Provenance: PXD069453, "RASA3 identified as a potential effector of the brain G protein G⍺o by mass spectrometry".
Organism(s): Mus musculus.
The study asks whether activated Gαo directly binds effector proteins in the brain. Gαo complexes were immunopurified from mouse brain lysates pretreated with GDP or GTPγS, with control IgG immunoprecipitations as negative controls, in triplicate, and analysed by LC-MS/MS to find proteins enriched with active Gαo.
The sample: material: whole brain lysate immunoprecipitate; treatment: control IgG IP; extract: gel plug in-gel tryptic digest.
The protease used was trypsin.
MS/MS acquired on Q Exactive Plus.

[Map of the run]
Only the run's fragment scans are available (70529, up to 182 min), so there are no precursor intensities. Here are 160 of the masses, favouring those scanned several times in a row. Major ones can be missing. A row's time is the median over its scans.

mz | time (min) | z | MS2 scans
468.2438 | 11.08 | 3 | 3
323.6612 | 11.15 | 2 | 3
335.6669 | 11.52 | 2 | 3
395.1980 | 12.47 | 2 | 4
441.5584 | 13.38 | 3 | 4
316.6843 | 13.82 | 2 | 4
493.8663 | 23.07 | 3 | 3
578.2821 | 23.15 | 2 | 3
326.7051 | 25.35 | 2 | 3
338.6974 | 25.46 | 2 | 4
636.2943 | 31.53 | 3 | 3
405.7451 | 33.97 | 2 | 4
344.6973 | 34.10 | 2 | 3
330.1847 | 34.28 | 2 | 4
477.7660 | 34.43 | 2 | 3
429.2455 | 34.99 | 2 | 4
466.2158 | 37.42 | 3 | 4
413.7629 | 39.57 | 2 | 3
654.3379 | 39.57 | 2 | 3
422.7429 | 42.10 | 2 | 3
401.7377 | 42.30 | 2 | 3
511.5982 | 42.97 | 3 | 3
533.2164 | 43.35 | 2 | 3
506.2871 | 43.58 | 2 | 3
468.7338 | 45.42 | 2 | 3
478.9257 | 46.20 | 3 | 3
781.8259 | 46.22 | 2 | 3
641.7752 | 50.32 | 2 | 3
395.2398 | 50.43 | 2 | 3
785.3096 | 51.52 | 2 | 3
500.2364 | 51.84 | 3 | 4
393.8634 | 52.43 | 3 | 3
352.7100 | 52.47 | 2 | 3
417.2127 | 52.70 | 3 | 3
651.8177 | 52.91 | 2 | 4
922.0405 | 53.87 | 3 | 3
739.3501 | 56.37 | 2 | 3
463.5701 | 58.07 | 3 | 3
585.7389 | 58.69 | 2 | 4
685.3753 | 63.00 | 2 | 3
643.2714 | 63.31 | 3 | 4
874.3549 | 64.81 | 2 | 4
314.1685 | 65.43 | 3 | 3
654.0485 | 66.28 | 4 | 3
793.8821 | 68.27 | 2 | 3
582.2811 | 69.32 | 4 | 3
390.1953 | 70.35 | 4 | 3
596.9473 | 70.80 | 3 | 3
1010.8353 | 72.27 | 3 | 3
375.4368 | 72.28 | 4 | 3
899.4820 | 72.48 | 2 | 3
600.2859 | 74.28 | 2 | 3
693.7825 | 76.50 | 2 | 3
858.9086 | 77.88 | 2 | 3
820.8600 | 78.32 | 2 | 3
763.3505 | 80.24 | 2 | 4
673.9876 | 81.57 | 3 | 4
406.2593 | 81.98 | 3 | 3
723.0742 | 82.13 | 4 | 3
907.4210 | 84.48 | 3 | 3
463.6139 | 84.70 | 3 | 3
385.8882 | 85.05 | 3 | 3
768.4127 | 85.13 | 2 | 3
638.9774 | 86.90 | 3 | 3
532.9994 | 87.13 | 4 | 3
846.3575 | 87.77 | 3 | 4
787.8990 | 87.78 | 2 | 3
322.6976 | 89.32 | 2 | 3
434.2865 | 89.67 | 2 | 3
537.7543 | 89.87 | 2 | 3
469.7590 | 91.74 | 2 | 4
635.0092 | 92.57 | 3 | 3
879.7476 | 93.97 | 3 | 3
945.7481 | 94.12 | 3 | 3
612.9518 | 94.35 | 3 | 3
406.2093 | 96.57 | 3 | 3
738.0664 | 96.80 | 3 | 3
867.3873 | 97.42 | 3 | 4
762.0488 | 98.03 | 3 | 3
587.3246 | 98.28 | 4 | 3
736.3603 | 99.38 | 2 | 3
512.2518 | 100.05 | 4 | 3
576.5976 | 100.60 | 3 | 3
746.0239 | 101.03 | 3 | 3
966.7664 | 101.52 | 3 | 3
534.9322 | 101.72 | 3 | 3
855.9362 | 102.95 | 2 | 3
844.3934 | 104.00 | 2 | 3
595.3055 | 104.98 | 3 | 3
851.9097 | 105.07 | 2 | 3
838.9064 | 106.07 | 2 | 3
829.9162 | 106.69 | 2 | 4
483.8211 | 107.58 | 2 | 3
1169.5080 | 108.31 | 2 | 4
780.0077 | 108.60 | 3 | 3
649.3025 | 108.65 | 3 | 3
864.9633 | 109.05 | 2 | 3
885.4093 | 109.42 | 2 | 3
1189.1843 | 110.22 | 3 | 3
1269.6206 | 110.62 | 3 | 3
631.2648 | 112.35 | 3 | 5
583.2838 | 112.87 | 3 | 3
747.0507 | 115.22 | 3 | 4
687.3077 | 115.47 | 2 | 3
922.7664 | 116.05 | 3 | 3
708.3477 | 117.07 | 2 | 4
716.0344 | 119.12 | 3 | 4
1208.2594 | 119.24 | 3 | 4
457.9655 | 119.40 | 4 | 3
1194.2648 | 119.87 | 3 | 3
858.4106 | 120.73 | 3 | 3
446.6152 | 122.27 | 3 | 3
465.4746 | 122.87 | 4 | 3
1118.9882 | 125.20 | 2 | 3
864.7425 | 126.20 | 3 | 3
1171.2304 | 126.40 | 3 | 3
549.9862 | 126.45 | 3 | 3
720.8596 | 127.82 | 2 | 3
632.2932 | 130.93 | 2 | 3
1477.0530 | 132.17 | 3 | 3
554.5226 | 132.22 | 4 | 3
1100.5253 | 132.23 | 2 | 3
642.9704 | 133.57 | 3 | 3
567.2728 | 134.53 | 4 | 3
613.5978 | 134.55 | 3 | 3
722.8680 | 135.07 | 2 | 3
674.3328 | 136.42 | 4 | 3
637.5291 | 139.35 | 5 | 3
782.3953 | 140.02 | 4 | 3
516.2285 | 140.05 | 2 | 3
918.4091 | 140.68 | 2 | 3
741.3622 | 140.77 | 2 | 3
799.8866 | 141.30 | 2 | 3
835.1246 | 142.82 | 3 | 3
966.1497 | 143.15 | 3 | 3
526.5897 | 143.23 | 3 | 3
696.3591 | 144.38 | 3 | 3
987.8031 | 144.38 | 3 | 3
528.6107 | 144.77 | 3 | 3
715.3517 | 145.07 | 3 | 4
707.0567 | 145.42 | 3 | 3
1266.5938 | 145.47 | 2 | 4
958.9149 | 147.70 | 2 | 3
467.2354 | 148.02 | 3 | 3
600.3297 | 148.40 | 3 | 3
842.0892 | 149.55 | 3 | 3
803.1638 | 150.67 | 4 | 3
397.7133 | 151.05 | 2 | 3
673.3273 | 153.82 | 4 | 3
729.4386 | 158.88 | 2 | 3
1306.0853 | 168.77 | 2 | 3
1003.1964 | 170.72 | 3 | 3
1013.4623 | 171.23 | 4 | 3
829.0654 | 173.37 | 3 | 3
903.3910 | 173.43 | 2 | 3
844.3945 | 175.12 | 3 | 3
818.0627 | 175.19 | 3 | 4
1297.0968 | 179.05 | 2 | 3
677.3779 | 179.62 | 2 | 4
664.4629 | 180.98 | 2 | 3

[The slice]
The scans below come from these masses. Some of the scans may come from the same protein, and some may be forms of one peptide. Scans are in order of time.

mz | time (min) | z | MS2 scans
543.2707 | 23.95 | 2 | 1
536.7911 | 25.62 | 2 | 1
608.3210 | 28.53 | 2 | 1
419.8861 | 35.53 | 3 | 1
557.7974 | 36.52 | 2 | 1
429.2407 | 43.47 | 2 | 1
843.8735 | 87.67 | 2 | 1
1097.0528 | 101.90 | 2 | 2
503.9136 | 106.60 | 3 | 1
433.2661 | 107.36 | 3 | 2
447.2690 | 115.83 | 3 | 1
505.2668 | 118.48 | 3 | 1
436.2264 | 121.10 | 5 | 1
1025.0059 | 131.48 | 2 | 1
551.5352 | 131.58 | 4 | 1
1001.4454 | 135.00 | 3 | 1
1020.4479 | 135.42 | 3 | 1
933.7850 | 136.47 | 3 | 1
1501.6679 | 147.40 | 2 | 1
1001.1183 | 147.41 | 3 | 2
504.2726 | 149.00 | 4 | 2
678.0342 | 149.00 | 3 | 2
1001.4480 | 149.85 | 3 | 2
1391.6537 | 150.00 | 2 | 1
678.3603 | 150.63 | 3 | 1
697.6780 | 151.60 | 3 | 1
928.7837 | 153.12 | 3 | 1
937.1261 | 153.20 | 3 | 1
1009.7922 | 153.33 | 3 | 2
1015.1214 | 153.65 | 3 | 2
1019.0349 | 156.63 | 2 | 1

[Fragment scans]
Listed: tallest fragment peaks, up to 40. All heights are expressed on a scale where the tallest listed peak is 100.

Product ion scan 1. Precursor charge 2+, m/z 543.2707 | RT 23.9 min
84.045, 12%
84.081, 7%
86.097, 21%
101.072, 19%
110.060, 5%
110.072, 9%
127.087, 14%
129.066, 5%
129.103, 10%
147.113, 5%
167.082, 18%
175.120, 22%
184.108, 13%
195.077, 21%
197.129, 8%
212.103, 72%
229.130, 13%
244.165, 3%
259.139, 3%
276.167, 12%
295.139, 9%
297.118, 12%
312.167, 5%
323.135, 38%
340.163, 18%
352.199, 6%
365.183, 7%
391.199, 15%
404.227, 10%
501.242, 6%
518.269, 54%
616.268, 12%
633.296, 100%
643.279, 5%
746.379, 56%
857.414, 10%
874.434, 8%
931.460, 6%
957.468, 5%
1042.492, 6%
Assigned peaks:
  175.120 y1
  276.167 y2
  404.227 y3
  518.269 y4
  633.296 y5
  746.379 y6
  874.434 y7
  931.460 y8
  212.103 b2
  340.163 b3
  259.139 y2-NH3
  501.242 y4-NH3
  616.268 y5-NH3
  365.183 y6-NH3^2+
  857.414 y7-NH3
  195.077 b2-NH3
  323.135 b3-NH3
  127.087 a1
  184.108 a2
  312.167 a3
  84.045 imm(Q-NH3)
  86.097 imm(L/I)
  101.072 imm(Q)
Top candidate: [Delta:H(2)C(2)]-QGQIDNQTR, probability 85%
Source protein: Spectrin alpha chain, non-erythrocytic 1 (Sptan1, P16546)

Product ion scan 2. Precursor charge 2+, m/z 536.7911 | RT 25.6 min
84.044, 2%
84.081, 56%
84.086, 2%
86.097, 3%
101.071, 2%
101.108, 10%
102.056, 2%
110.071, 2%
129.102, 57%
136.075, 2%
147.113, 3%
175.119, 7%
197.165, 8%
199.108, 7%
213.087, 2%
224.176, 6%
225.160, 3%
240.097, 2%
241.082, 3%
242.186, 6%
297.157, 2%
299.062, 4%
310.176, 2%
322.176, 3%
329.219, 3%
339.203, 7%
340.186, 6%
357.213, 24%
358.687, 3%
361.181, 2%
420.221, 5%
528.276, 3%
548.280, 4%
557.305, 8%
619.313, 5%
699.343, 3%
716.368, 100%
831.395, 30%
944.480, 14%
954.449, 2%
Assigned peaks:
  175.119 y1
  420.221 y4
  548.280 y5
  619.313 y6
  716.368 y7
  358.687 y7^2+
  831.395 y8
  944.480 y9
  242.186 b2
  357.213 b3
  699.343 y7-NH3
  224.176 b2-H2O
  225.160 b2-NH3
  339.203 b3-H2O
  340.186 b3-NH3
  101.108 a1
  329.219 a3
  528.276 precursor-NH3^2+
  213.087 int(DP)
  297.157 int(PAQ)
  84.044 imm(Q-NH3)
  84.081 imm(K-NH3)
  86.097 imm(L/I)
  101.071 imm(Q)
Top candidate: KLDPAQSASR, probability 99%
Source protein: Spectrin alpha chain, non-erythrocytic 1 (Sptan1, P16546)

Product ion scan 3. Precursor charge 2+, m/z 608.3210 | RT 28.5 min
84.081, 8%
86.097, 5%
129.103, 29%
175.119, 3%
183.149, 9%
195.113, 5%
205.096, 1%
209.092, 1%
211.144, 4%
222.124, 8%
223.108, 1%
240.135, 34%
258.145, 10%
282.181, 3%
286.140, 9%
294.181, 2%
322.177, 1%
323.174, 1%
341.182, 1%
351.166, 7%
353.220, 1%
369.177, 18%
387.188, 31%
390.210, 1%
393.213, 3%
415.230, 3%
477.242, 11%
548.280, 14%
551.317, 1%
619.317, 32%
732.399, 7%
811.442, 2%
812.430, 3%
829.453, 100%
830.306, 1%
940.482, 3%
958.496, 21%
Assigned peaks:
  175.119 y1
  390.210 y3
  477.242 y4
  548.280 y5
  619.317 y6
  732.399 y7
  829.453 y8
  415.230 y8^2+
  958.496 y9
  258.145 b2
  387.188 b3
  811.442 y8-H2O
  812.430 y8-NH3
  940.482 y9-H2O
  240.135 b2-H2O
  369.177 b3-H2O
  183.149 int(PI-CO)
  211.144 int(PI)
  282.181 int(PIA)
  353.220 int(PIAA)
  84.081 imm(K-NH3)
  86.097 imm(L/I)
Top candidate: EKEPIAASTNR, probability 99%
Source protein: Spectrin alpha chain, non-erythrocytic 1 (Sptan1, P16546)

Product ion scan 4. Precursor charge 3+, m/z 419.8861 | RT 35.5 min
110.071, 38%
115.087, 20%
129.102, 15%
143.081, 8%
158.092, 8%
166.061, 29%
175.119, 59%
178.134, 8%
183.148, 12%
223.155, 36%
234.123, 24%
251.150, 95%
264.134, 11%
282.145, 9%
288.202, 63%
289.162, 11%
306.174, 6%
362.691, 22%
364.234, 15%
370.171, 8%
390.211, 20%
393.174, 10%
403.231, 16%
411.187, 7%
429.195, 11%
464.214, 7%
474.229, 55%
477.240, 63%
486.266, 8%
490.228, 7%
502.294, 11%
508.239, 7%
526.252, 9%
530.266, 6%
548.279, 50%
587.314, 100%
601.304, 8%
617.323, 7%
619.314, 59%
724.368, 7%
Against scan 3, this peptide measures about 42.01 Da heavier. Recurring here: that scan's y1, y3, y4, y5 and y6. Shifted by that mass: that scan's b3 to 429.195.
Assigned peaks:
  175.119 y1
  289.162 y2
  390.211 y3
  477.240 y4
  548.279 y5
  619.314 y6
  429.195 b3
  526.252 b4
  158.092 y1-NH3
  530.266 y5-H2O
  601.304 y6-H2O
  282.145 b2-H2O
  411.187 b3-H2O
  508.239 b4-H2O
Top candidate: [Acetyl]-EKEPIAASTNR, probability 85%
Source protein: Spectrin alpha chain, non-erythrocytic 1 (Sptan1, P16546)

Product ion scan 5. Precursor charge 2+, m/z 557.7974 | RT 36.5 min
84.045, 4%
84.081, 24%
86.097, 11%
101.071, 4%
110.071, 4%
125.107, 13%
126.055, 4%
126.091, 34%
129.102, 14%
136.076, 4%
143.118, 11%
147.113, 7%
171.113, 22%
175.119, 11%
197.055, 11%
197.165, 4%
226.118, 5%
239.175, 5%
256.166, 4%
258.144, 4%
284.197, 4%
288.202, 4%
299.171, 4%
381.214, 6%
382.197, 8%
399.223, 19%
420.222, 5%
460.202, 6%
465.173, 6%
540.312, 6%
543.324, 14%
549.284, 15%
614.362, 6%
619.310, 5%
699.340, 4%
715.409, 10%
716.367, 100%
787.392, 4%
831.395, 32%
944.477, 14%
Relative to scan 2, the neutral mass is about 42.01 Da heavier. Recurring here: scan 2's y1, y4, y6, y7, y8 and y9. Shifted by that mass: that scan's b2 to 284.197, b3 to 399.223.
Assigned peaks:
  175.119 y1
  420.222 y4
  619.310 y6
  716.367 y7
  831.395 y8
  944.477 y9
  171.113 b1
  284.197 b2
  399.223 b3
  699.340 y7-NH3
  381.214 b3-H2O
  382.197 b3-NH3
  143.118 a1
  549.284 precursor-NH3^2+
  84.045 imm(Q-NH3)
  84.081 imm(K-NH3)
  86.097 imm(L/I)
  101.071 imm(Q)
Top candidate: [Acetyl]-KLDPAQSASR, probability 90%
Source protein: Spectrin alpha chain, non-erythrocytic 1 (Sptan1, P16546)

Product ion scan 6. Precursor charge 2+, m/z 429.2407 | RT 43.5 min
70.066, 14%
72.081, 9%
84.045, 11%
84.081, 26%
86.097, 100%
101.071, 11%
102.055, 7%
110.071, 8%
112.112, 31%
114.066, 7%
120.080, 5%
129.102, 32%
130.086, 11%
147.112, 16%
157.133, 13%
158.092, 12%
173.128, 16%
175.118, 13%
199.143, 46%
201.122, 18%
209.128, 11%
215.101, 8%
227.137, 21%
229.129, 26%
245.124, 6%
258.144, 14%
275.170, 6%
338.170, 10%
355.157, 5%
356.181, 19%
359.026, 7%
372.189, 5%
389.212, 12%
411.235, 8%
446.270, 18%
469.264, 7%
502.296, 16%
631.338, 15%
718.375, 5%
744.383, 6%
Assigned peaks:
  147.112 y1
  275.170 y2
  389.212 y3
  502.296 y4
  631.338 y5
  718.375 y6
  227.137 b2
  356.181 b3
  469.264 b4
  129.102 y1-H2O
  130.086 y1-NH3
  258.144 y2-NH3
  372.189 y3-NH3
  209.128 b2-H2O
  338.170 b3-H2O
  112.112 a1
  199.143 a2
  84.045 imm(E-H2O)
  84.081 imm(K-NH3)
  86.097 imm(L/I)
  101.071 imm(Q)
  102.055 imm(E)
Top candidate: [Delta:H(2)C(2)]-LSELNQK, probability 85%
Source protein: Spectrin alpha chain, non-erythrocytic 1 (Sptan1, P16546)

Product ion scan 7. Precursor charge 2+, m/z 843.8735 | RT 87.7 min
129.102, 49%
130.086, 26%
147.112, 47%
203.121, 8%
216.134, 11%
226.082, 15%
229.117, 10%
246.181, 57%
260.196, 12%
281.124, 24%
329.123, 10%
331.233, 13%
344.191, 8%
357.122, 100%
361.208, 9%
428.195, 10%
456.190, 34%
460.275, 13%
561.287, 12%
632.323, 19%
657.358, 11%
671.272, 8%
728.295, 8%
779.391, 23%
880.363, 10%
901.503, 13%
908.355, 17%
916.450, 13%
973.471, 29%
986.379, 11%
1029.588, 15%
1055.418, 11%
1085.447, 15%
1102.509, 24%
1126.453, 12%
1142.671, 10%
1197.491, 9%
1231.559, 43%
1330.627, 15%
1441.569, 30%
Assigned peaks:
  147.112 y1
  246.181 y2
  361.208 y3
  561.287 y5
  632.323 y6
  779.391 y7
  916.450 y8
  973.471 y9
  1102.509 y10
  1231.559 y11
  1330.627 y12
  226.082 b3
  357.122 b4
  456.190 b5
  908.355 b9
  1055.418 b10
  1126.453 b11
  1197.491 b12
  1441.569 b14
  129.102 y1-H2O
  130.086 y1-NH3
  428.195 a5
  880.363 a9
  229.117 int(VE)
Top candidate: GN[Ammonia-loss]AMVEEGHFAAEDVK, probability 70%
Source protein: Spectrin alpha chain, non-erythrocytic 1 (Sptan1, P16546), if the peptide is right

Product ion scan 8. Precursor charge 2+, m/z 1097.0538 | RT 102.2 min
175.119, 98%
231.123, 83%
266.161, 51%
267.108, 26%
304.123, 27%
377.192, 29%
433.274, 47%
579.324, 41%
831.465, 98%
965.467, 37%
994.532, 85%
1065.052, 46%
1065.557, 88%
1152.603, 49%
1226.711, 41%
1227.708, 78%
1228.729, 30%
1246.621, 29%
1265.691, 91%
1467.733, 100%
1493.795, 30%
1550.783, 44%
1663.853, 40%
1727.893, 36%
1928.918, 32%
Assigned peaks:
  175.119 y1
  831.465 y8
  994.532 y9
  1065.557 y10
  1152.603 y11
  1265.691 y12
  1467.733 y14
  1727.893 y16
  266.161 b2
  579.324 b5
  1550.783 y15-CH4SO
  377.192 b3-H2O
  1065.052 precursor-CH4SO^2+
  267.108 int(HE)
Top candidate: KHEALM[Oxidation]SDLSAYGSSIQALR, probability 99%
Source protein: Spectrin alpha chain, non-erythrocytic 1 (Sptan1, P16546)

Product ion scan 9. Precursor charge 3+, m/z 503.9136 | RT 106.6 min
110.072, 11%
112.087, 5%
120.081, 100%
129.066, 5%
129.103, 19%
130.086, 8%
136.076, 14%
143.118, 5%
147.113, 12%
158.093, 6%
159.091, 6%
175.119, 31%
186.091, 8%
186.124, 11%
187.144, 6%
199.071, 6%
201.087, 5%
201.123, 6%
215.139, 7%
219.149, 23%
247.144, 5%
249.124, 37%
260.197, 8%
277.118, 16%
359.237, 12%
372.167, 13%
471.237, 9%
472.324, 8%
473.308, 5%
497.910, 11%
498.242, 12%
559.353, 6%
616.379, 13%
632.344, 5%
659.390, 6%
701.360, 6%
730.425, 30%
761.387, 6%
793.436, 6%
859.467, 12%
Assigned peaks:
  175.119 y1
  359.237 y3
  472.324 y4
  559.353 y5
  616.379 y6
  158.093 y1-NH3
  497.910 precursor-H2O^3+
  498.242 precursor-NH3^3+
  112.087 imm(R-NH3)
Top candidate: ENLLEEQGSIALR with a calcium ion in place of two protons (+37.947 Da); the site is not settled, probability 40%
Source protein: Spectrin alpha chain, non-erythrocytic 1 (Sptan1, P16546), if the peptide is right

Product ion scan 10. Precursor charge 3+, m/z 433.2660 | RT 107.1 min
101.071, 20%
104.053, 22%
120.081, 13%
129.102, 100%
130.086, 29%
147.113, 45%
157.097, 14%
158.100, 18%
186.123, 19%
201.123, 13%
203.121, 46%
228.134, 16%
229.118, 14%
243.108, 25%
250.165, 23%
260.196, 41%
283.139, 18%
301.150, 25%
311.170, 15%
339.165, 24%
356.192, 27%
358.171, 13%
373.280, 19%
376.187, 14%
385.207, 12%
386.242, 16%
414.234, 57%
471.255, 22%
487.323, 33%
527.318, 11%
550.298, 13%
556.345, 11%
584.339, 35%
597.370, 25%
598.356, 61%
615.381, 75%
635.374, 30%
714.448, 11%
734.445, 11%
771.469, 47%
Assigned peaks:
  147.113 y1
  260.196 y2
  373.280 y3
  487.323 y4
  615.381 y5
  714.448 y6
  771.469 y7
  386.242 y7^2+
  186.123 b2
  301.150 b3
  414.234 b4
  527.318 b5
  584.339 b6
  129.102 y1-H2O
  130.086 y1-NH3
  598.356 y5-NH3
  283.139 b3-H2O
  556.345 a6
  157.097 int(GV)
  201.123 int(DL-CO)
  228.134 int(VQ)
  229.118 int(DL)
  243.108 int(QN)
  356.192 int(QNL)
  101.071 imm(Q)
Top candidate: GKDLIGVQNLLK, probability 99%
Source protein: Spectrin alpha chain, non-erythrocytic 1 (Sptan1, P16546)

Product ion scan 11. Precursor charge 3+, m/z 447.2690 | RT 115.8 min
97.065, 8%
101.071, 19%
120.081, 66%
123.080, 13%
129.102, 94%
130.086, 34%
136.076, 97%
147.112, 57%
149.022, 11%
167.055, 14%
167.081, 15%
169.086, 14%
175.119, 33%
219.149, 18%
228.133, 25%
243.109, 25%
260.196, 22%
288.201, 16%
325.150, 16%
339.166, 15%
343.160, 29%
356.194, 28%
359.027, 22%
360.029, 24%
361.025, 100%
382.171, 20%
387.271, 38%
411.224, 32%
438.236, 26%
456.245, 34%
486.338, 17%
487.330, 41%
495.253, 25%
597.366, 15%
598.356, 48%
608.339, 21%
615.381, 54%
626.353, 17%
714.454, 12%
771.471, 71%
Against scan 10, the neutral mass is about 42.01 Da heavier. Recurring here: that scan's y1, y2, y5, y6 and y7. Moved by the same mass: that scan's b2 to 228.133, b3 to 343.160, b4 to 456.245, b6 to 626.353.
Assigned peaks:
  147.112 y1
  260.196 y2
  615.381 y5
  714.454 y6
  771.471 y7
  228.133 b2
  343.160 b3
  456.245 b4
  626.353 b6
  129.102 y1-H2O
  130.086 y1-NH3
  598.356 y5-NH3
  325.150 b3-H2O
  438.236 b4-H2O
  608.339 b6-H2O
  356.194 int(QNL)
  101.071 imm(Q)
Top candidate: [Acetyl]-GKDLIGVQNLLK, probability 70%; alternatively GK[Acetyl]DLIGVQNLLK, probability 5%
Same sequence; the site is what is uncertain.
Source protein: Spectrin alpha chain, non-erythrocytic 1 (Sptan1, P16546), if the peptide is right

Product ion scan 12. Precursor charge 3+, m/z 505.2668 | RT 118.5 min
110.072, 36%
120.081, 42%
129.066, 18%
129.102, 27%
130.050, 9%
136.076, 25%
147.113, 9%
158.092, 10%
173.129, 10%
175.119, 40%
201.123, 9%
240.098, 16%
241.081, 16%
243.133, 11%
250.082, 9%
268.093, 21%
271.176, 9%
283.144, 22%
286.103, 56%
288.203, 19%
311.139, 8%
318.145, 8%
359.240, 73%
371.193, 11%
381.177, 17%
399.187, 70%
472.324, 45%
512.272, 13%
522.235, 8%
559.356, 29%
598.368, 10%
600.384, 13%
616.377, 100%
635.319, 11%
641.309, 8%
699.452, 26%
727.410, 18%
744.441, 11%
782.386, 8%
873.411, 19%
Assigned peaks:
  175.119 y1
  288.203 y2
  359.240 y3
  472.324 y4
  559.356 y5
  616.377 y6
  744.441 y7
  286.103 b2
  399.187 b3
  512.272 b4
  641.309 b5
  158.092 y1-NH3
  271.176 y2-NH3
  598.368 y6-H2O
  727.410 y7-NH3
  268.093 b2-H2O
  381.177 b3-H2O
  371.193 a3
  173.129 int(SI-CO)
  201.123 int(SI)
  243.133 int(LE)
Top candidate: [Acetyl]-ENLLEEQGSIALR, probability 90%
Source protein: Spectrin alpha chain, non-erythrocytic 1 (Sptan1, P16546)

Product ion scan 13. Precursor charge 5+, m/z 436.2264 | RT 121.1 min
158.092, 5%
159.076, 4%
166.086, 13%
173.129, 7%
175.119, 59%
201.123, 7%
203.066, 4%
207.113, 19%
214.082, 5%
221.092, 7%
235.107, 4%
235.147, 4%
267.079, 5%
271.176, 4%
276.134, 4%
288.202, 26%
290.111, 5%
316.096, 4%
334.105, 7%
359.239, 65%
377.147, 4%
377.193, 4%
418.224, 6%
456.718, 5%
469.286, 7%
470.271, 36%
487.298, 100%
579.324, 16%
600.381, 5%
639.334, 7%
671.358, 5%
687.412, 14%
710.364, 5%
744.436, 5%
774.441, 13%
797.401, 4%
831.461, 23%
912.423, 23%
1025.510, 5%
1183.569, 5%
Against scan 8, this peptide measures about 16.00 Da lighter. The peaks in common include that scan's b5, y1 and y8.
Assigned peaks:
  175.119 y1
  288.202 y2
  359.239 y3
  487.298 y4
  600.381 y5
  687.412 y6
  774.441 y7
  831.461 y8
  579.324 b5
  710.364 b6
  797.401 b7
  912.423 b8
  456.718 b8^2+
  1025.510 b9
  1183.569 b11
  158.092 y1-NH3
  271.176 y2-NH3
  469.286 y4-H2O
  470.271 y4-NH3
  377.193 b3-H2O
  159.076 int(SA)
  173.129 int(LS-CO)
  201.123 int(LS)
  203.066 int(SD)
  207.113 int(AY-CO)
  221.092 int(YG)
  235.107 int(AY)
  316.096 int(MSD-H2O)
  334.105 int(MSD)
Top candidate: KHEALMSDLSAYGSSIQALR, probability 99%
Source protein: Spectrin alpha chain, non-erythrocytic 1 (Sptan1, P16546)

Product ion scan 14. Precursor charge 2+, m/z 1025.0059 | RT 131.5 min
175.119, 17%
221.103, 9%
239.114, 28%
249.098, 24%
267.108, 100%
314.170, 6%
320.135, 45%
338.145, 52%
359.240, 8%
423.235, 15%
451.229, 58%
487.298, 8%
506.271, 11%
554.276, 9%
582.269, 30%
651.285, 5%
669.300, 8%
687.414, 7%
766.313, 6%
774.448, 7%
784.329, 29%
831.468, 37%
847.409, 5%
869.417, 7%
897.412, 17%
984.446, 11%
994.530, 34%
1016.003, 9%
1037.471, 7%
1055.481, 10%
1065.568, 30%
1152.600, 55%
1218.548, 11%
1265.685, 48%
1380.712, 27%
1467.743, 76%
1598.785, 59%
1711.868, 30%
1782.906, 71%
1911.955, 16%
Relative to scan 13, this peptide measures about 128.10 Da lighter. Shared peaks include scan 13's y1, y3, y4, y6, y7 and y8. Moved by the same mass: that scan's b5 to 451.229 (b4 here), b6 to 582.269 (b5 here), b7 to 669.300 (b6 here), b8 to 784.329 (b7 here), b9 to 897.412 (b8 here).
Assigned peaks:
  175.119 y1
  359.240 y3
  487.298 y4
  687.414 y6
  774.448 y7
  831.468 y8
  994.530 y9
  1065.568 y10
  1152.600 y11
  1265.685 y12
  1380.712 y13
  1467.743 y14
  1598.785 y15
  1711.868 y16
  1782.906 y17
  1911.955 y18
  267.108 b2
  338.145 b3
  451.229 b4
  582.269 b5
  669.300 b6
  784.329 b7
  897.412 b8
  984.446 b9
  1055.481 b10
  1218.548 b11
  249.098 b2-H2O
  320.135 b3-H2O
  651.285 b6-H2O
  766.313 b7-H2O
  1037.471 b10-H2O
  239.114 a2
  423.235 a4
  554.276 a5
  869.417 a8
  1016.003 precursor-H2O^2+
  314.170 int(EAL)
Top candidate: HEALMSDLSAYGSSIQALR, probability 99%
Source protein: Spectrin alpha chain, non-erythrocytic 1 (Sptan1, P16546)

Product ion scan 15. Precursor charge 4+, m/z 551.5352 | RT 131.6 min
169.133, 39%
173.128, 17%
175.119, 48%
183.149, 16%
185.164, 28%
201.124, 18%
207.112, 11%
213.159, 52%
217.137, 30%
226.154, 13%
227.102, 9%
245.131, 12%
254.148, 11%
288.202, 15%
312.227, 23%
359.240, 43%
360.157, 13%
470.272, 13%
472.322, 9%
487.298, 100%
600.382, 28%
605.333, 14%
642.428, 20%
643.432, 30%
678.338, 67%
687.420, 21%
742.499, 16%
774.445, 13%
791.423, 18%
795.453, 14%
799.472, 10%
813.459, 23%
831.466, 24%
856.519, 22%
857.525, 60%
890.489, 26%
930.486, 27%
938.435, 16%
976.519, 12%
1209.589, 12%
Against scan 13, the neutral mass is about 26.02 Da heavier. Recurring here: scan 13's y1, y2, y3, y4, y5, y6, y7 and y8. Shifted by that mass: scan 13's b5 to 605.333, b8 to 938.435, b11 to 1209.589.
Assigned peaks:
  175.119 y1
  288.202 y2
  359.240 y3
  487.298 y4
  600.382 y5
  687.420 y6
  774.445 y7
  831.466 y8
  605.333 b5
  938.435 b8
  1209.589 b11
  470.272 y4-NH3
  813.459 y8-H2O
  976.519 y9-H2O
Top candidate: [Delta:H(2)C(2)]-KHEALMSDLSAYGSSIQALR, probability 75%
Source protein: Spectrin alpha chain, non-erythrocytic 1 (Sptan1, P16546), if the peptide is right

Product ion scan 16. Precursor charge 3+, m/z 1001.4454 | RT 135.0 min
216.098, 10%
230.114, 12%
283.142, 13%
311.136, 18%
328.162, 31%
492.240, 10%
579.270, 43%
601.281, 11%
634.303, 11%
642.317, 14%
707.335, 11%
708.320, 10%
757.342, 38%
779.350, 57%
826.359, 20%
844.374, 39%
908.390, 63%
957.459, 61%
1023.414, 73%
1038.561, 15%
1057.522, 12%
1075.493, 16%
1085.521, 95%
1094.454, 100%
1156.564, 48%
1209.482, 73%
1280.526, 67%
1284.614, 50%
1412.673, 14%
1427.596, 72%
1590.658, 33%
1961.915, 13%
Assigned peaks:
  492.240 y3
  579.270 y4
  708.320 y5
  779.350 y6
  908.390 y7
  1023.414 y8
  1094.454 y9
  1209.482 y10
  1280.526 y11
  1427.596 y12
  1590.658 y13
  642.317 b5
  757.342 b6
  844.374 b7
  957.459 b8
  1085.521 b9
  1156.564 b10
  1284.614 b11
  1412.673 b12
  826.359 b7-H2O
  634.303 b11-NH3^2+
  1961.915 b17-H2O
  1057.522 a9
  283.142 int(YF-CO)
  311.136 int(YF)
  328.162 int(QAQ)
Top candidate: RQDLEDSLQAQQYFADAN[Deamidated]EAESWMR, probability 99%
Source protein: Spectrin alpha chain, non-erythrocytic 1 (Sptan1, P16546)

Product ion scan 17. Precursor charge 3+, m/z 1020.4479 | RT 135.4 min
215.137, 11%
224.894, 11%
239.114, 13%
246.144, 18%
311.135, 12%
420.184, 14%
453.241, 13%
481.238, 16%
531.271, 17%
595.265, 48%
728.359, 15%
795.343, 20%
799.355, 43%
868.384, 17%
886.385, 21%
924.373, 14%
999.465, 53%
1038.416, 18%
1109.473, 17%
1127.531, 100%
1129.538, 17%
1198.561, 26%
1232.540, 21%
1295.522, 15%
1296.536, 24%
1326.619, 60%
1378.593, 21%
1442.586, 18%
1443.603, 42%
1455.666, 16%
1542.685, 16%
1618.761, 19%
Assigned peaks:
  595.265 y4
  795.343 y6
  924.373 y7
  1038.416 y8
  1109.473 y9
  1295.522 y11
  1442.586 y12
  799.355 b6
  886.385 b7
  999.465 b8
  1127.531 b9
  1198.561 b10
  1326.619 b11
  1378.593 y12-CH4SO
  868.384 b7-H2O
  311.135 int(YF)
  420.184 int(QQY)
Top candidate: [Acetyl]-RQDLEDSLQAQQYFADANEAESWM[Oxidation]R, probability 70%; alternatively [Acetyl]-RQDLEDSLQAQQYFADANEAESW[Oxidation]MR, probability 10%
Same sequence; the site is what is uncertain.
Source protein: Spectrin alpha chain, non-erythrocytic 1 (Sptan1, P16546), if the peptide is right

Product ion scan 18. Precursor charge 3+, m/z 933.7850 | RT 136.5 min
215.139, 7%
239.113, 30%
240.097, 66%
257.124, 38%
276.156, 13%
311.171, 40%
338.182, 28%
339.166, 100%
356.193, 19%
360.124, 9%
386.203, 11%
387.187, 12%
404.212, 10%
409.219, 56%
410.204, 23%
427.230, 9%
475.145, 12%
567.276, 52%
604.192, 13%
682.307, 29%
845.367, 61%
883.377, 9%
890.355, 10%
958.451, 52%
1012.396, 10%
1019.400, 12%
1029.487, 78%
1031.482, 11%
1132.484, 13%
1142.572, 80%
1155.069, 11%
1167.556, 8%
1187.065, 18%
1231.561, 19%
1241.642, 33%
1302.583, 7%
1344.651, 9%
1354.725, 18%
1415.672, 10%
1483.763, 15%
Assigned peaks:
  276.156 y2
  404.212 y3
  567.276 y4
  682.307 y5
  845.367 y6
  958.451 y7
  1029.487 y8
  1142.572 y9
  1241.642 y10
  1354.725 y11
  1483.763 y12
  1187.065 y20^2+
  257.124 b2
  356.193 b3
  427.230 b4
  386.203 y3-H2O
  387.187 y3-NH3
  1155.069 y20-CH4SO^2+
  239.113 b2-H2O
  240.097 b2-NH3
  338.182 b3-H2O
  339.166 b3-NH3
  409.219 b4-H2O
  410.204 b4-NH3
  1012.396 b9-H2O
  360.124 int(PM[Oxidation]D)
  604.192 int(PM[Oxidation]DDE)
Top candidate: QQVAPM[Oxidation]DDETGKELVLALYDYQEK, probability 99%
Source protein: Spectrin alpha chain, non-erythrocytic 1 (Sptan1, P16546)

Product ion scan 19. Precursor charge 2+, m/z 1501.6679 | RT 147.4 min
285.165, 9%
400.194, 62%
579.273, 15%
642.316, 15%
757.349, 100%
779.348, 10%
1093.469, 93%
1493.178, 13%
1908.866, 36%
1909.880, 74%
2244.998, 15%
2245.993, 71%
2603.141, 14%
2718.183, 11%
Assigned peaks:
  579.273 y4
  779.348 y6
  1093.469 y9
  2245.993 y19
  2603.141 y22
  2718.183 y23
  285.165 b2
  400.194 b3
  642.316 b5
  757.349 b6
  1909.880 b16
  1493.178 precursor-NH3^2+
Top candidate: RQDLEDSLQAQ[Deamidated]QYFADANEAESWMR, probability 30%; alternatively RQDLEDSLQAQQ[Deamidated]YFADANEAESWMR, probability 25%; alternatively RQDLEDSLQ[Deamidated]AQQYFADANEAESWMR, probability 20%; alternatively RQDLEDSLQAQQYFADANEAESWMR with an M+1 precursor, probability 5%
Source protein: Spectrin alpha chain, non-erythrocytic 1 (Sptan1, P16546)

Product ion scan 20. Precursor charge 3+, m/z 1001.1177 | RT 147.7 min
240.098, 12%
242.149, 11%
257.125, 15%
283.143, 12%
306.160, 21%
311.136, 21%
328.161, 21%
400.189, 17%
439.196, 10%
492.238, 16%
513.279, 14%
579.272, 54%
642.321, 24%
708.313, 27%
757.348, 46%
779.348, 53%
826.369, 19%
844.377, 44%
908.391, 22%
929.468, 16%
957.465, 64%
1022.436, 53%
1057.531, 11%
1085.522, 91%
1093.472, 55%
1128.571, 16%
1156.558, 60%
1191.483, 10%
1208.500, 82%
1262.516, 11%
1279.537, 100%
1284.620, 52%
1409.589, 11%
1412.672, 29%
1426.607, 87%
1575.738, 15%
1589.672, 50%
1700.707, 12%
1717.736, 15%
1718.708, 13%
Relative to scan 16, this peptide measures about 0.98 Da lighter. Shared peaks include that scan's b10, b11, b12, y3, y4, y5, y6 and y7. Moved by the same mass: that scan's y8 to 1022.436, y9 to 1093.472, y10 to 1208.500, y11 to 1279.537, y12 to 1426.607.
Assigned peaks:
  306.160 y2
  492.238 y3
  579.272 y4
  708.313 y5
  779.348 y6
  908.391 y7
  1022.436 y8
  1093.472 y9
  1208.500 y10
  1279.537 y11
  1426.607 y12
  1589.672 y13
  1717.736 y14
  400.189 b3
  513.279 b4
  642.321 b5
  757.348 b6
  844.377 b7
  957.465 b8
  1085.522 b9
  1156.558 b10
  1284.620 b11
  1412.672 b12
  1575.738 b13
  1191.483 y10-NH3
  1262.516 y11-NH3
  1409.589 y12-NH3
  1700.707 y14-NH3
  826.369 b7-H2O
  929.468 a8
  1057.531 a9
  1128.571 a10
  242.149 int(LQ)
  257.125 int(QQ)
  283.143 int(YF-CO)
  311.136 int(YF)
  328.161 int(QAQ)
  439.196 int(QYF)
Top candidate: RQDLEDSLQAQQYFADANEAESWMR, probability 99%
Source protein: Spectrin alpha chain, non-erythrocytic 1 (Sptan1, P16546)

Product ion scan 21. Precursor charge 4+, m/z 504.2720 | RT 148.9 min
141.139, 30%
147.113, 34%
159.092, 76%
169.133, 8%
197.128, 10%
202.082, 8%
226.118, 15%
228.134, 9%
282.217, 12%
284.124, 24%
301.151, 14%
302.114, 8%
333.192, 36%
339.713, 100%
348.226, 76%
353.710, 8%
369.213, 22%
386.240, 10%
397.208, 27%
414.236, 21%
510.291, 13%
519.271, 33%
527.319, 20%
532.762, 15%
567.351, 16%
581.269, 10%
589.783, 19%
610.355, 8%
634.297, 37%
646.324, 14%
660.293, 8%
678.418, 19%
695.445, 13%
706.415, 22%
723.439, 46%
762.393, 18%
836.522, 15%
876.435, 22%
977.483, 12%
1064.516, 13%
Assigned peaks:
  147.113 y1
  333.192 y2
  519.271 y3
  634.297 y4
  762.393 y5
  876.435 y6
  977.483 y7
  1064.516 y8
  532.762 y8^2+
  589.783 y9^2+
  646.324 y10^2+
  301.151 b3
  414.236 b4
  527.319 b5
  610.355 b6
  723.439 b7
  836.522 b8
  581.269 y9-NH3^2+
  284.124 b3-NH3
  397.208 b4-NH3
  510.291 b5-NH3
  706.415 b7-NH3
  353.710 b7-NH3^2+
  386.240 a4
  695.445 a7
  169.133 int(LT[Dehydrated]-CO)
  197.128 int(LT[Dehydrated])
  202.082 int(NS)
  228.134 int(LN)
  302.114 int(DW)
  159.092 imm(W)
Top candidate: KGDILT[Dehydrated]LLNSTNKDWWK, probability 90%
Source protein: Spectrin alpha chain, non-erythrocytic 1 (Sptan1, P16546)

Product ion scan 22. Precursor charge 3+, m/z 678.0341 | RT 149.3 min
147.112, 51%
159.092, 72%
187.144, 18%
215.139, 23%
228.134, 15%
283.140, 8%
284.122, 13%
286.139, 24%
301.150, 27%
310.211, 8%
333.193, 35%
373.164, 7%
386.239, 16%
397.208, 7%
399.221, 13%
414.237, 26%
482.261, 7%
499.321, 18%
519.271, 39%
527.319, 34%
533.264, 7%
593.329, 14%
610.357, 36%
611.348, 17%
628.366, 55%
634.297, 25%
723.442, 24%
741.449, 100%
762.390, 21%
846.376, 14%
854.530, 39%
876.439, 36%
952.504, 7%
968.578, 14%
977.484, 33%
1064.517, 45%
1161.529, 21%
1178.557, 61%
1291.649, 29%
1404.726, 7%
Compared with scan 21, the neutral mass is about 18.02 Da heavier. Shared peaks include that scan's y1, y2, y3, y4, y5, y6, y7 and y8. Shifted by that mass: that scan's b6 to 628.366, b7 to 741.449, b8 to 854.530.
Assigned peaks:
  147.112 y1
  333.193 y2
  519.271 y3
  634.297 y4
  762.390 y5
  876.439 y6
  977.484 y7
  1064.517 y8
  1178.557 y9
  1291.649 y10
  1404.726 y11
  952.504 y16^2+
  301.150 b3
  414.237 b4
  527.319 b5
  628.366 b6
  741.449 b7
  854.530 b8
  968.578 b9
  1161.529 y9-NH3
  283.140 b3-H2O
  284.122 b3-NH3
  397.208 b4-NH3
  610.357 b6-H2O
  723.442 b7-H2O
  386.239 a4
  499.321 a5
  187.144 int(LT-CO)
  215.139 int(LT)
  228.134 int(LN)
  286.139 int(GDI)
  373.164 int(WW)
  399.221 int(GDIL)
  159.092 imm(W)
Top candidate: KGDILTLLNSTNKDWWK, probability 99%
Source protein: Spectrin alpha chain, non-erythrocytic 1 (Sptan1, P16546)

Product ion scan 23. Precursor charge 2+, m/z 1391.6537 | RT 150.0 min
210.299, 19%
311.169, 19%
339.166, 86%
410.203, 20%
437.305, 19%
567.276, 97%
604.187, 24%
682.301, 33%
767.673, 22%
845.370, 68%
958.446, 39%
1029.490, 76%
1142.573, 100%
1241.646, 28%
Compared with scan 18, this peptide measures about 17.04 Da lighter. Shared peaks include that scan's y4, y5, y6, y7, y8, y9 and y10.
Assigned peaks:
  567.276 y4
  682.301 y5
  845.370 y6
  958.446 y7
  1029.490 y8
  1142.573 y9
  1241.646 y10
  339.166 b3
  410.203 b4
  311.169 a3
  604.187 int(PM[Oxidation]DDE)
Top candidate: [Gln->pyro-Glu]-QQVAPM[Oxidation]DDETGKELVLALYDYQEK, probability 90%
Source protein: Spectrin alpha chain, non-erythrocytic 1 (Sptan1, P16546)

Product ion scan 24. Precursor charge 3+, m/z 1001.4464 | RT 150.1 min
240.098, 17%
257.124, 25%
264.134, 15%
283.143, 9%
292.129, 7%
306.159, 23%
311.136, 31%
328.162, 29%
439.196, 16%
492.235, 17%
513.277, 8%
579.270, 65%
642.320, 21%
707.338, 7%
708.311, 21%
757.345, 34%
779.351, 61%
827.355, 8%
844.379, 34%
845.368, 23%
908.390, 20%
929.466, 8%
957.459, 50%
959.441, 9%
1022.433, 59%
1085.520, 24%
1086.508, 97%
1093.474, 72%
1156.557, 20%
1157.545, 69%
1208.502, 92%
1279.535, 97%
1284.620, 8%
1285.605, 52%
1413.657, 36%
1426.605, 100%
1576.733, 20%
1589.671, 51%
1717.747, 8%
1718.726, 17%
Same precursor as scan 16, but 15 min later. A modification may sit on another residue here, which would move the fragments between the two sites. The peaks in common include that scan's b6, b7, b8, y3, y4, y5, y6 and y7.
Assigned peaks:
  306.159 y2
  492.235 y3
  579.270 y4
  708.311 y5
  779.351 y6
  908.390 y7
  1022.433 y8
  1093.474 y9
  1208.502 y10
  1279.535 y11
  1426.605 y12
  1589.671 y13
  1717.747 y14
  513.277 b4
  642.320 b5
  757.345 b6
  844.379 b7
  957.459 b8
  1086.508 b9
  1157.545 b10
  1285.605 b11
  1413.657 b12
  707.338 b12^2+
  1576.733 b13
  827.355 b7-NH3
  929.466 a8
  257.124 int(QQ)
  264.134 int(QY-CO)
  292.129 int(QY)
  328.162 int(AQQ)
  439.196 int(QYF)
Top candidate: RQDLEDSLQ[Deamidated]AQQYFADANEAESWMR, probability 75%; alternatively RQDLEDSLQAQ[Deamidated]QYFADANEAESWMR, probability 15%; alternatively RQDLEDSLQAQQ[Deamidated]YFADANEAESWMR, probability 5%
Same sequence; the site is what is uncertain.
Source protein: Spectrin alpha chain, non-erythrocytic 1 (Sptan1, P16546)

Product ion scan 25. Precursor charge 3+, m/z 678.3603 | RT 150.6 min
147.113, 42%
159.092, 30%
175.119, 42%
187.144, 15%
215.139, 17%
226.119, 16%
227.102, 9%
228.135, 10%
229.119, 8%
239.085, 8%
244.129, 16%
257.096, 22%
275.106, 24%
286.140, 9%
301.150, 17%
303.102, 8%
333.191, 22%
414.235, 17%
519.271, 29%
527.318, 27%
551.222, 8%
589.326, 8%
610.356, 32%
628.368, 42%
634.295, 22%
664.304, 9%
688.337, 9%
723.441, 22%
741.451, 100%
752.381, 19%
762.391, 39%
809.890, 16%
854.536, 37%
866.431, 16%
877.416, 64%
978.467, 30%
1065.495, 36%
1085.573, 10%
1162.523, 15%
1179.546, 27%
Compared with scan 22, this peptide measures about 0.98 Da heavier. Recurring here: that scan's b6, b7, b8, y1, y2, y3, y4 and y5. Shifted by that mass: scan 22's y6 to 877.416, y7 to 978.467, y8 to 1065.495, y9 to 1179.546.
Assigned peaks:
  147.113 y1
  333.191 y2
  519.271 y3
  634.295 y4
  762.391 y5
  877.416 y6
  978.467 y7
  1065.495 y8
  1179.546 y9
  301.150 b3
  414.235 b4
  527.318 b5
  628.368 b6
  741.451 b7
  854.536 b8
  1162.523 y9-NH3
  610.356 b6-H2O
  723.441 b7-H2O
  187.144 int(LT-CO)
  215.139 int(LT)
  228.135 int(LN)
  229.119 int(DI)
  244.129 int(N[Deamidated]K)
  286.140 int(GDI)
  159.092 imm(W)
Top candidate: KGDILTLLNSTN[Deamidated]KDWWK, probability 80%
Source protein: Spectrin alpha chain, non-erythrocytic 1 (Sptan1, P16546), if the peptide is right

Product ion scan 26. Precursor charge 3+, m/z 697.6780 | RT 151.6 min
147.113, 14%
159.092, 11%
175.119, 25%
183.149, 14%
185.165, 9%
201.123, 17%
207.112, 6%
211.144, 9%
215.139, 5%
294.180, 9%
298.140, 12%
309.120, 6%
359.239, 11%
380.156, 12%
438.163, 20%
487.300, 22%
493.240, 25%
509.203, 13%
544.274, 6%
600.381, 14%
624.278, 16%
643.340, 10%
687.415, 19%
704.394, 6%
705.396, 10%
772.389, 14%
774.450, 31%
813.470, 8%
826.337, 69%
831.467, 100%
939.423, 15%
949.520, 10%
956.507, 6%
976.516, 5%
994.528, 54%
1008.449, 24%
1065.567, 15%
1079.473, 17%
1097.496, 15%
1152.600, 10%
Relative to scan 14, this peptide measures about 42.01 Da heavier. The peaks in common include that scan's y3, y4, y6, y7, y8, y9, y10 and y11. Moved by the same mass: that scan's b2 to 309.120, b3 to 380.156, b4 to 493.240, b5 to 624.278, b7 to 826.337.
Assigned peaks:
  175.119 y1
  359.239 y3
  487.300 y4
  600.381 y5
  687.415 y6
  774.450 y7
  831.467 y8
  994.528 y9
  1065.567 y10
  1152.600 y11
  309.120 b2
  380.156 b3
  493.240 b4
  624.278 b5
  826.337 b7
  939.423 b8
  1097.496 b10
  976.516 y9-H2O
  1008.449 b9-H2O
  1079.473 b10-H2O
  201.123 int(LS)
Top candidate: [Acetyl]-HEALMSDLSAYGSSIQALR, probability 80%
Source protein: Spectrin alpha chain, non-erythrocytic 1 (Sptan1, P16546), if the peptide is right

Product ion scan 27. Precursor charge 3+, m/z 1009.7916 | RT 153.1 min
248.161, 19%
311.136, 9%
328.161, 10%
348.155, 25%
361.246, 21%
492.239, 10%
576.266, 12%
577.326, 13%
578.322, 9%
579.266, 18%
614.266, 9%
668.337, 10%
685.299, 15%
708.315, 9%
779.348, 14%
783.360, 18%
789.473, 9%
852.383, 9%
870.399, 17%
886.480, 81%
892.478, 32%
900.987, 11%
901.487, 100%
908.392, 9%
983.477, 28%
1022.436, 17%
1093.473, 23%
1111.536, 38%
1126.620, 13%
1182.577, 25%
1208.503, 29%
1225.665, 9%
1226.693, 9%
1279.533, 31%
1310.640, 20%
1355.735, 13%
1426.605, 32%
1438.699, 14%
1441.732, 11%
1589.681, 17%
Against scan 20, this peptide measures about 26.02 Da heavier. Recurring here: that scan's y6, y7, y8, y9, y10, y11, y12 and y13. Shifted by that mass: that scan's b5 to 668.337, b6 to 783.360, b7 to 870.399, b8 to 983.477, b9 to 1111.536.
Assigned peaks:
  492.239 y3
  579.266 y4
  708.315 y5
  779.348 y6
  908.392 y7
  1022.436 y8
  1093.473 y9
  1208.503 y10
  1279.533 y11
  1426.605 y12
  1589.681 y13
  668.337 b5
  783.360 b6
  870.399 b7
  983.477 b8
  1111.536 b9
  1182.577 b10
  1310.640 b11
  1438.699 b12
  852.383 b7-H2O
  328.161 int(QAQ)
Top candidate: [Delta:H(2)C(2)]-RQDLEDSLQAQQYFADANEAESWMR, probability 75%
Source protein: Spectrin alpha chain, non-erythrocytic 1 (Sptan1, P16546), if the peptide is right

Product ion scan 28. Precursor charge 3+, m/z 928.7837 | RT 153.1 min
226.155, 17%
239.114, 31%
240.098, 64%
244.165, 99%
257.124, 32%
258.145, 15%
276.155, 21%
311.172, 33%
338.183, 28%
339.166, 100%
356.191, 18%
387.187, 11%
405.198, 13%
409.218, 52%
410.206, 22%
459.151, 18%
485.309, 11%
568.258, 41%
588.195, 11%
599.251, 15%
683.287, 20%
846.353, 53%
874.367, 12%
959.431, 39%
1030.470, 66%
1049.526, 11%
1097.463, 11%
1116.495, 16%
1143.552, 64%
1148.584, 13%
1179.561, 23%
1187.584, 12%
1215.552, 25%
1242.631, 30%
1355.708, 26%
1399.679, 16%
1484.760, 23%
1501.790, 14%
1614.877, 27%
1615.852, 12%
Against scan 18, the neutral mass is about 15.00 Da lighter. Recurring here: that scan's b2, b3 and y2. Moved by the same mass, divided by the ion's charge: scan 18's y20^2+ to 1179.561.
Assigned peaks:
  276.155 y2
  405.198 y3
  568.258 y4
  683.287 y5
  846.353 y6
  959.431 y7
  1030.470 y8
  1143.552 y9
  1242.631 y10
  1355.708 y11
  1484.760 y12
  1179.561 y20^2+
  257.124 b2
  356.191 b3
  258.145 y2-H2O
  387.187 y3-H2O
  239.114 b2-H2O
  240.098 b2-NH3
  338.183 b3-H2O
  339.166 b3-NH3
  409.218 b4-H2O
  410.206 b4-NH3
  1097.463 b10-H2O
  459.151 int(PMDD)
  588.195 int(PMDDE)
Top candidate: QQVAPMDDETGKELVLALYDYQ[Deamidated]EK, probability 99%
Source protein: Spectrin alpha chain, non-erythrocytic 1 (Sptan1, P16546)

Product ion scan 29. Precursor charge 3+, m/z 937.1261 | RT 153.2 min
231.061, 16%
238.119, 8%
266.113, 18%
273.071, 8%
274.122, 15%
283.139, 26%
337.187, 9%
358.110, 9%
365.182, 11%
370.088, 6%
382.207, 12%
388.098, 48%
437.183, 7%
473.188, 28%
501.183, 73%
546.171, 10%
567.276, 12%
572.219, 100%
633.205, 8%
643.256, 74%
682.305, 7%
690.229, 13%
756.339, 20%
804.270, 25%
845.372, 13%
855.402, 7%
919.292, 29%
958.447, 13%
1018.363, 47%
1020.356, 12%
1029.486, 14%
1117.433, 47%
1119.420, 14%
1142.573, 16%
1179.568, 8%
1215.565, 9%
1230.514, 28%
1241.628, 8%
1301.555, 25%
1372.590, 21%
Assigned peaks:
  567.276 y4
  682.305 y5
  845.372 y6
  958.447 y7
  1029.486 y8
  1142.573 y9
  1241.628 y10
  283.139 b2
  382.207 b3
  266.113 b2-NH3
  365.182 b3-NH3
Top candidate: [Delta:H(2)C(2)]-QQVAPMDDETGKELVLALYDYQEK, probability 40%
Source protein: Spectrin alpha chain, non-erythrocytic 1 (Sptan1, P16546), if the peptide is right

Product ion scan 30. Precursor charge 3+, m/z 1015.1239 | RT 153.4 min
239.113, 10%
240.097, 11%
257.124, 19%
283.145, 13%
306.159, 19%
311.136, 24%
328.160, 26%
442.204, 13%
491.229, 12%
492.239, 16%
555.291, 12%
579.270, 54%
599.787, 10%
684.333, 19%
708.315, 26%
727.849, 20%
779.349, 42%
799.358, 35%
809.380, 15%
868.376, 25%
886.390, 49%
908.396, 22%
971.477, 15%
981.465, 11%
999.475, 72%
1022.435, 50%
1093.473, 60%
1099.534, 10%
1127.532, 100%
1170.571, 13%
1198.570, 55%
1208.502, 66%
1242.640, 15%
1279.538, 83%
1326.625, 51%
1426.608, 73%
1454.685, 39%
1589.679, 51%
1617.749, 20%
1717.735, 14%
Relative to scan 20, the neutral mass is about 42.02 Da heavier. The peaks in common include that scan's y7, y8, y9, y10, y11, y12, y13 and y14. Moved by the same mass: scan 20's b3 to 442.204, b4 to 555.291, b5 to 684.333, b6 to 799.358, b7 to 886.390.
Assigned peaks:
  306.159 y2
  492.239 y3
  579.270 y4
  708.315 y5
  779.349 y6
  908.396 y7
  1022.435 y8
  1093.473 y9
  1208.502 y10
  1279.538 y11
  1426.608 y12
  1589.679 y13
  1717.735 y14
  442.204 b3
  555.291 b4
  684.333 b5
  799.358 b6
  886.390 b7
  999.475 b8
  1127.532 b9
  1198.570 b10
  599.787 b10^2+
  1326.625 b11
  1454.685 b12
  727.849 b12^2+
  1617.749 b13
  809.380 b13^2+
  868.376 b7-H2O
  981.465 b8-H2O
  971.477 a8
  1099.534 a9
  1170.571 a10
  257.124 int(QQ)
  328.160 int(QAQ)
  491.229 int(AQQY)
Top candidate: [Acetyl]-RQDLEDSLQAQQYFADANEAESWMR, probability 75%
Source protein: Spectrin alpha chain, non-erythrocytic 1 (Sptan1, P16546), if the peptide is right

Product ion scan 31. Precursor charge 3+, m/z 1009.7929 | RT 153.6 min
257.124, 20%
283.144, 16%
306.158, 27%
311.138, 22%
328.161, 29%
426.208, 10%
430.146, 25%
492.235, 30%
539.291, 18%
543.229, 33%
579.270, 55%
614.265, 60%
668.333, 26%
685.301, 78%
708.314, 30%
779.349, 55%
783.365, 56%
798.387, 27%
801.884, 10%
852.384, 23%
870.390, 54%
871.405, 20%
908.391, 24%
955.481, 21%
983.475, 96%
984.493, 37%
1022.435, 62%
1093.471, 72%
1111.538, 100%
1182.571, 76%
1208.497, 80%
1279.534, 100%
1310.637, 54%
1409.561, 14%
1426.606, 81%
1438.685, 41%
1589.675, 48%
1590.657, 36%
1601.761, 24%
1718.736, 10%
Compared with scan 20, the neutral mass is about 26.03 Da heavier. Recurring here: that scan's y6, y7, y8, y9, y10, y11, y12 and y13. Moved by the same mass: scan 20's b3 to 426.208, b4 to 539.291, b5 to 668.333, b6 to 783.365, b7 to 870.390.
Assigned peaks:
  306.158 y2
  492.235 y3
  579.270 y4
  708.314 y5
  779.349 y6
  908.391 y7
  1022.435 y8
  1093.471 y9
  1208.497 y10
  1279.534 y11
  1426.606 y12
  1589.675 y13
  426.208 b3
  539.291 b4
  668.333 b5
  783.365 b6
  870.390 b7
  983.475 b8
  1111.538 b9
  1182.571 b10
  1310.637 b11
  1438.685 b12
  1601.761 b13
  1409.561 y12-NH3
  852.384 b7-H2O
  955.481 a8
  257.124 int(QQ)
  283.144 int(YF-CO)
  311.138 int(YF)
  328.161 int(QAQ)
Top candidate: [Delta:H(2)C(2)]-RQDLEDSLQAQQYFADANEAESWMR, probability 70%
Source protein: Spectrin alpha chain, non-erythrocytic 1 (Sptan1, P16546), if the peptide is right

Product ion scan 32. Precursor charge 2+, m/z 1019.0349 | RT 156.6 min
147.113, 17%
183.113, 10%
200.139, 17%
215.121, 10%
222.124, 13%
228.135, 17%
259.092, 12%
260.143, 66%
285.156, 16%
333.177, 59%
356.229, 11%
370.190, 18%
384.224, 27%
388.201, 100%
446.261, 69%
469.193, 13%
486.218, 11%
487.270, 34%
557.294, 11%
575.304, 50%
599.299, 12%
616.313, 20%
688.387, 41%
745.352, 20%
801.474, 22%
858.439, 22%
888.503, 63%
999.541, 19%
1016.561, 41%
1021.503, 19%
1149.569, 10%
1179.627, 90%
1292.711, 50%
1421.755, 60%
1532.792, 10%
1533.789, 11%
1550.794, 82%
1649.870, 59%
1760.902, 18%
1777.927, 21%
Assigned peaks:
  147.113 y1
  333.177 y3
  446.261 y4
  575.304 y5
  688.387 y6
  801.474 y7
  888.503 y8
  1016.561 y9
  1179.627 y10
  1292.711 y11
  1421.755 y12
  1550.794 y13
  1649.870 y14
  1777.927 y15
  260.143 b2
  388.201 b3
  487.270 b4
  616.313 b5
  745.352 b6
  858.439 b7
  1021.503 b8
  1149.569 b9
  557.294 y5-H2O
  999.541 y9-NH3
  1532.792 y13-H2O
  1760.902 y15-NH3
  370.190 b3-H2O
  200.139 int(QV-CO)
  228.135 int(QV)
  259.092 int(EE)
  356.229 int(KQV)
  486.218 int(QVEE)
  1533.789 y13-H2O 13C
Top candidate: MKQVEELYQSLLELGEK, probability 99%
Source protein: Spectrin alpha chain, non-erythrocytic 1 (Sptan1, P16546)

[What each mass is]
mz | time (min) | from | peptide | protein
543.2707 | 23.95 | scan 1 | [Delta:H(2)C(2)]-QGQIDNQTR | Sptan1
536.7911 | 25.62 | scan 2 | KLDPAQSASR | Sptan1
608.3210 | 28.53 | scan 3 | EKEPIAASTNR | Sptan1
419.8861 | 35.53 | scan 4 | [Acetyl]-EKEPIAASTNR | Sptan1
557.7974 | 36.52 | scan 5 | [Acetyl]-KLDPAQSASR | Sptan1
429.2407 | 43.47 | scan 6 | [Delta:H(2)C(2)]-LSELNQK | Sptan1
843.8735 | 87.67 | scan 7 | GN[Ammonia-loss]AMVEEGHFAAEDVK (uncertain) | Sptan1, if the peptide is right
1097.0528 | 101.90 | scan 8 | KHEALM[Oxidation]SDLSAYGSSIQALR | Sptan1
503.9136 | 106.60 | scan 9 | ENLLEEQGSIALR, carrying a calcium ion in place of two protons (+37.947 Da) at an undetermined site (only a guess) | Sptan1, if the peptide is right
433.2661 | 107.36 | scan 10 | GKDLIGVQNLLK | Sptan1
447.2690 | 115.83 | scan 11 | [Acetyl]-GKDLIGVQNLLK (uncertain) | Sptan1, if the peptide is right
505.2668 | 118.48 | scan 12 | [Acetyl]-ENLLEEQGSIALR | Sptan1
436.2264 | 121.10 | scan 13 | KHEALMSDLSAYGSSIQALR | Sptan1
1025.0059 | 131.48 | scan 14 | HEALMSDLSAYGSSIQALR | Sptan1
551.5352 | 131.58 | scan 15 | [Delta:H(2)C(2)]-KHEALMSDLSAYGSSIQALR (uncertain) | Sptan1, if the peptide is right
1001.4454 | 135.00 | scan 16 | RQDLEDSLQAQQYFADAN[Deamidated]EAESWMR | Sptan1
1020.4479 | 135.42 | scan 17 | [Acetyl]-RQDLEDSLQAQQYFADANEAESWM[Oxidation]R (uncertain) | Sptan1, if the peptide is right
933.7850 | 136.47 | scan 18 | QQVAPM[Oxidation]DDETGKELVLALYDYQEK | Sptan1
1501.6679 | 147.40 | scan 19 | RQDLEDSLQAQ[Deamidated]QYFADANEAESWMR (modification uncertain) | Sptan1
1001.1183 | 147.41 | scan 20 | RQDLEDSLQAQQYFADANEAESWMR | Sptan1
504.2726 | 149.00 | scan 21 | KGDILT[Dehydrated]LLNSTNKDWWK | Sptan1
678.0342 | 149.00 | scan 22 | KGDILTLLNSTNKDWWK | Sptan1
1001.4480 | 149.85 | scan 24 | RQDLEDSLQ[Deamidated]AQQYFADANEAESWMR (site uncertain) | Sptan1
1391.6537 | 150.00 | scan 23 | [Gln->pyro-Glu]-QQVAPM[Oxidation]DDETGKELVLALYDYQEK | Sptan1
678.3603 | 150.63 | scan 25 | KGDILTLLNSTN[Deamidated]KDWWK (uncertain) | Sptan1, if the peptide is right
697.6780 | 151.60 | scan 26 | [Acetyl]-HEALMSDLSAYGSSIQALR (uncertain) | Sptan1, if the peptide is right
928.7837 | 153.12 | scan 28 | QQVAPMDDETGKELVLALYDYQ[Deamidated]EK | Sptan1
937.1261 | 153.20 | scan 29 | [Delta:H(2)C(2)]-QQVAPMDDETGKELVLALYDYQEK (only a guess) | Sptan1, if the peptide is right
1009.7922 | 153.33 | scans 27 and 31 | [Delta:H(2)C(2)]-RQDLEDSLQAQQYFADANEAESWMR (uncertain) | Sptan1, if the peptide is right
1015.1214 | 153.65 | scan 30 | [Acetyl]-RQDLEDSLQAQQYFADANEAESWMR (uncertain) | Sptan1, if the peptide is right
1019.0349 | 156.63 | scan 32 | MKQVEELYQSLLELGEK | Sptan1

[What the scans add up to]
- Scans 1, 2, 3, 4, 5, 6, 8, 10, 12, 13, 14, 16, 18, 19, 20, 21, 22, 23, 24, 28 and 32: 12 peptides of Spectrin alpha chain, non-erythrocytic 1 (Sptan1, P16546). These scans cover residues 802-824, 865-871, 883-907, 931-950, 958-981, 990-1006, 1023-1054 and 1066-1082 of its 2472 residues. Scans 7, 9, 11, 15, 17, 25, 26, 27, 29, 30 and 31 may belong here too.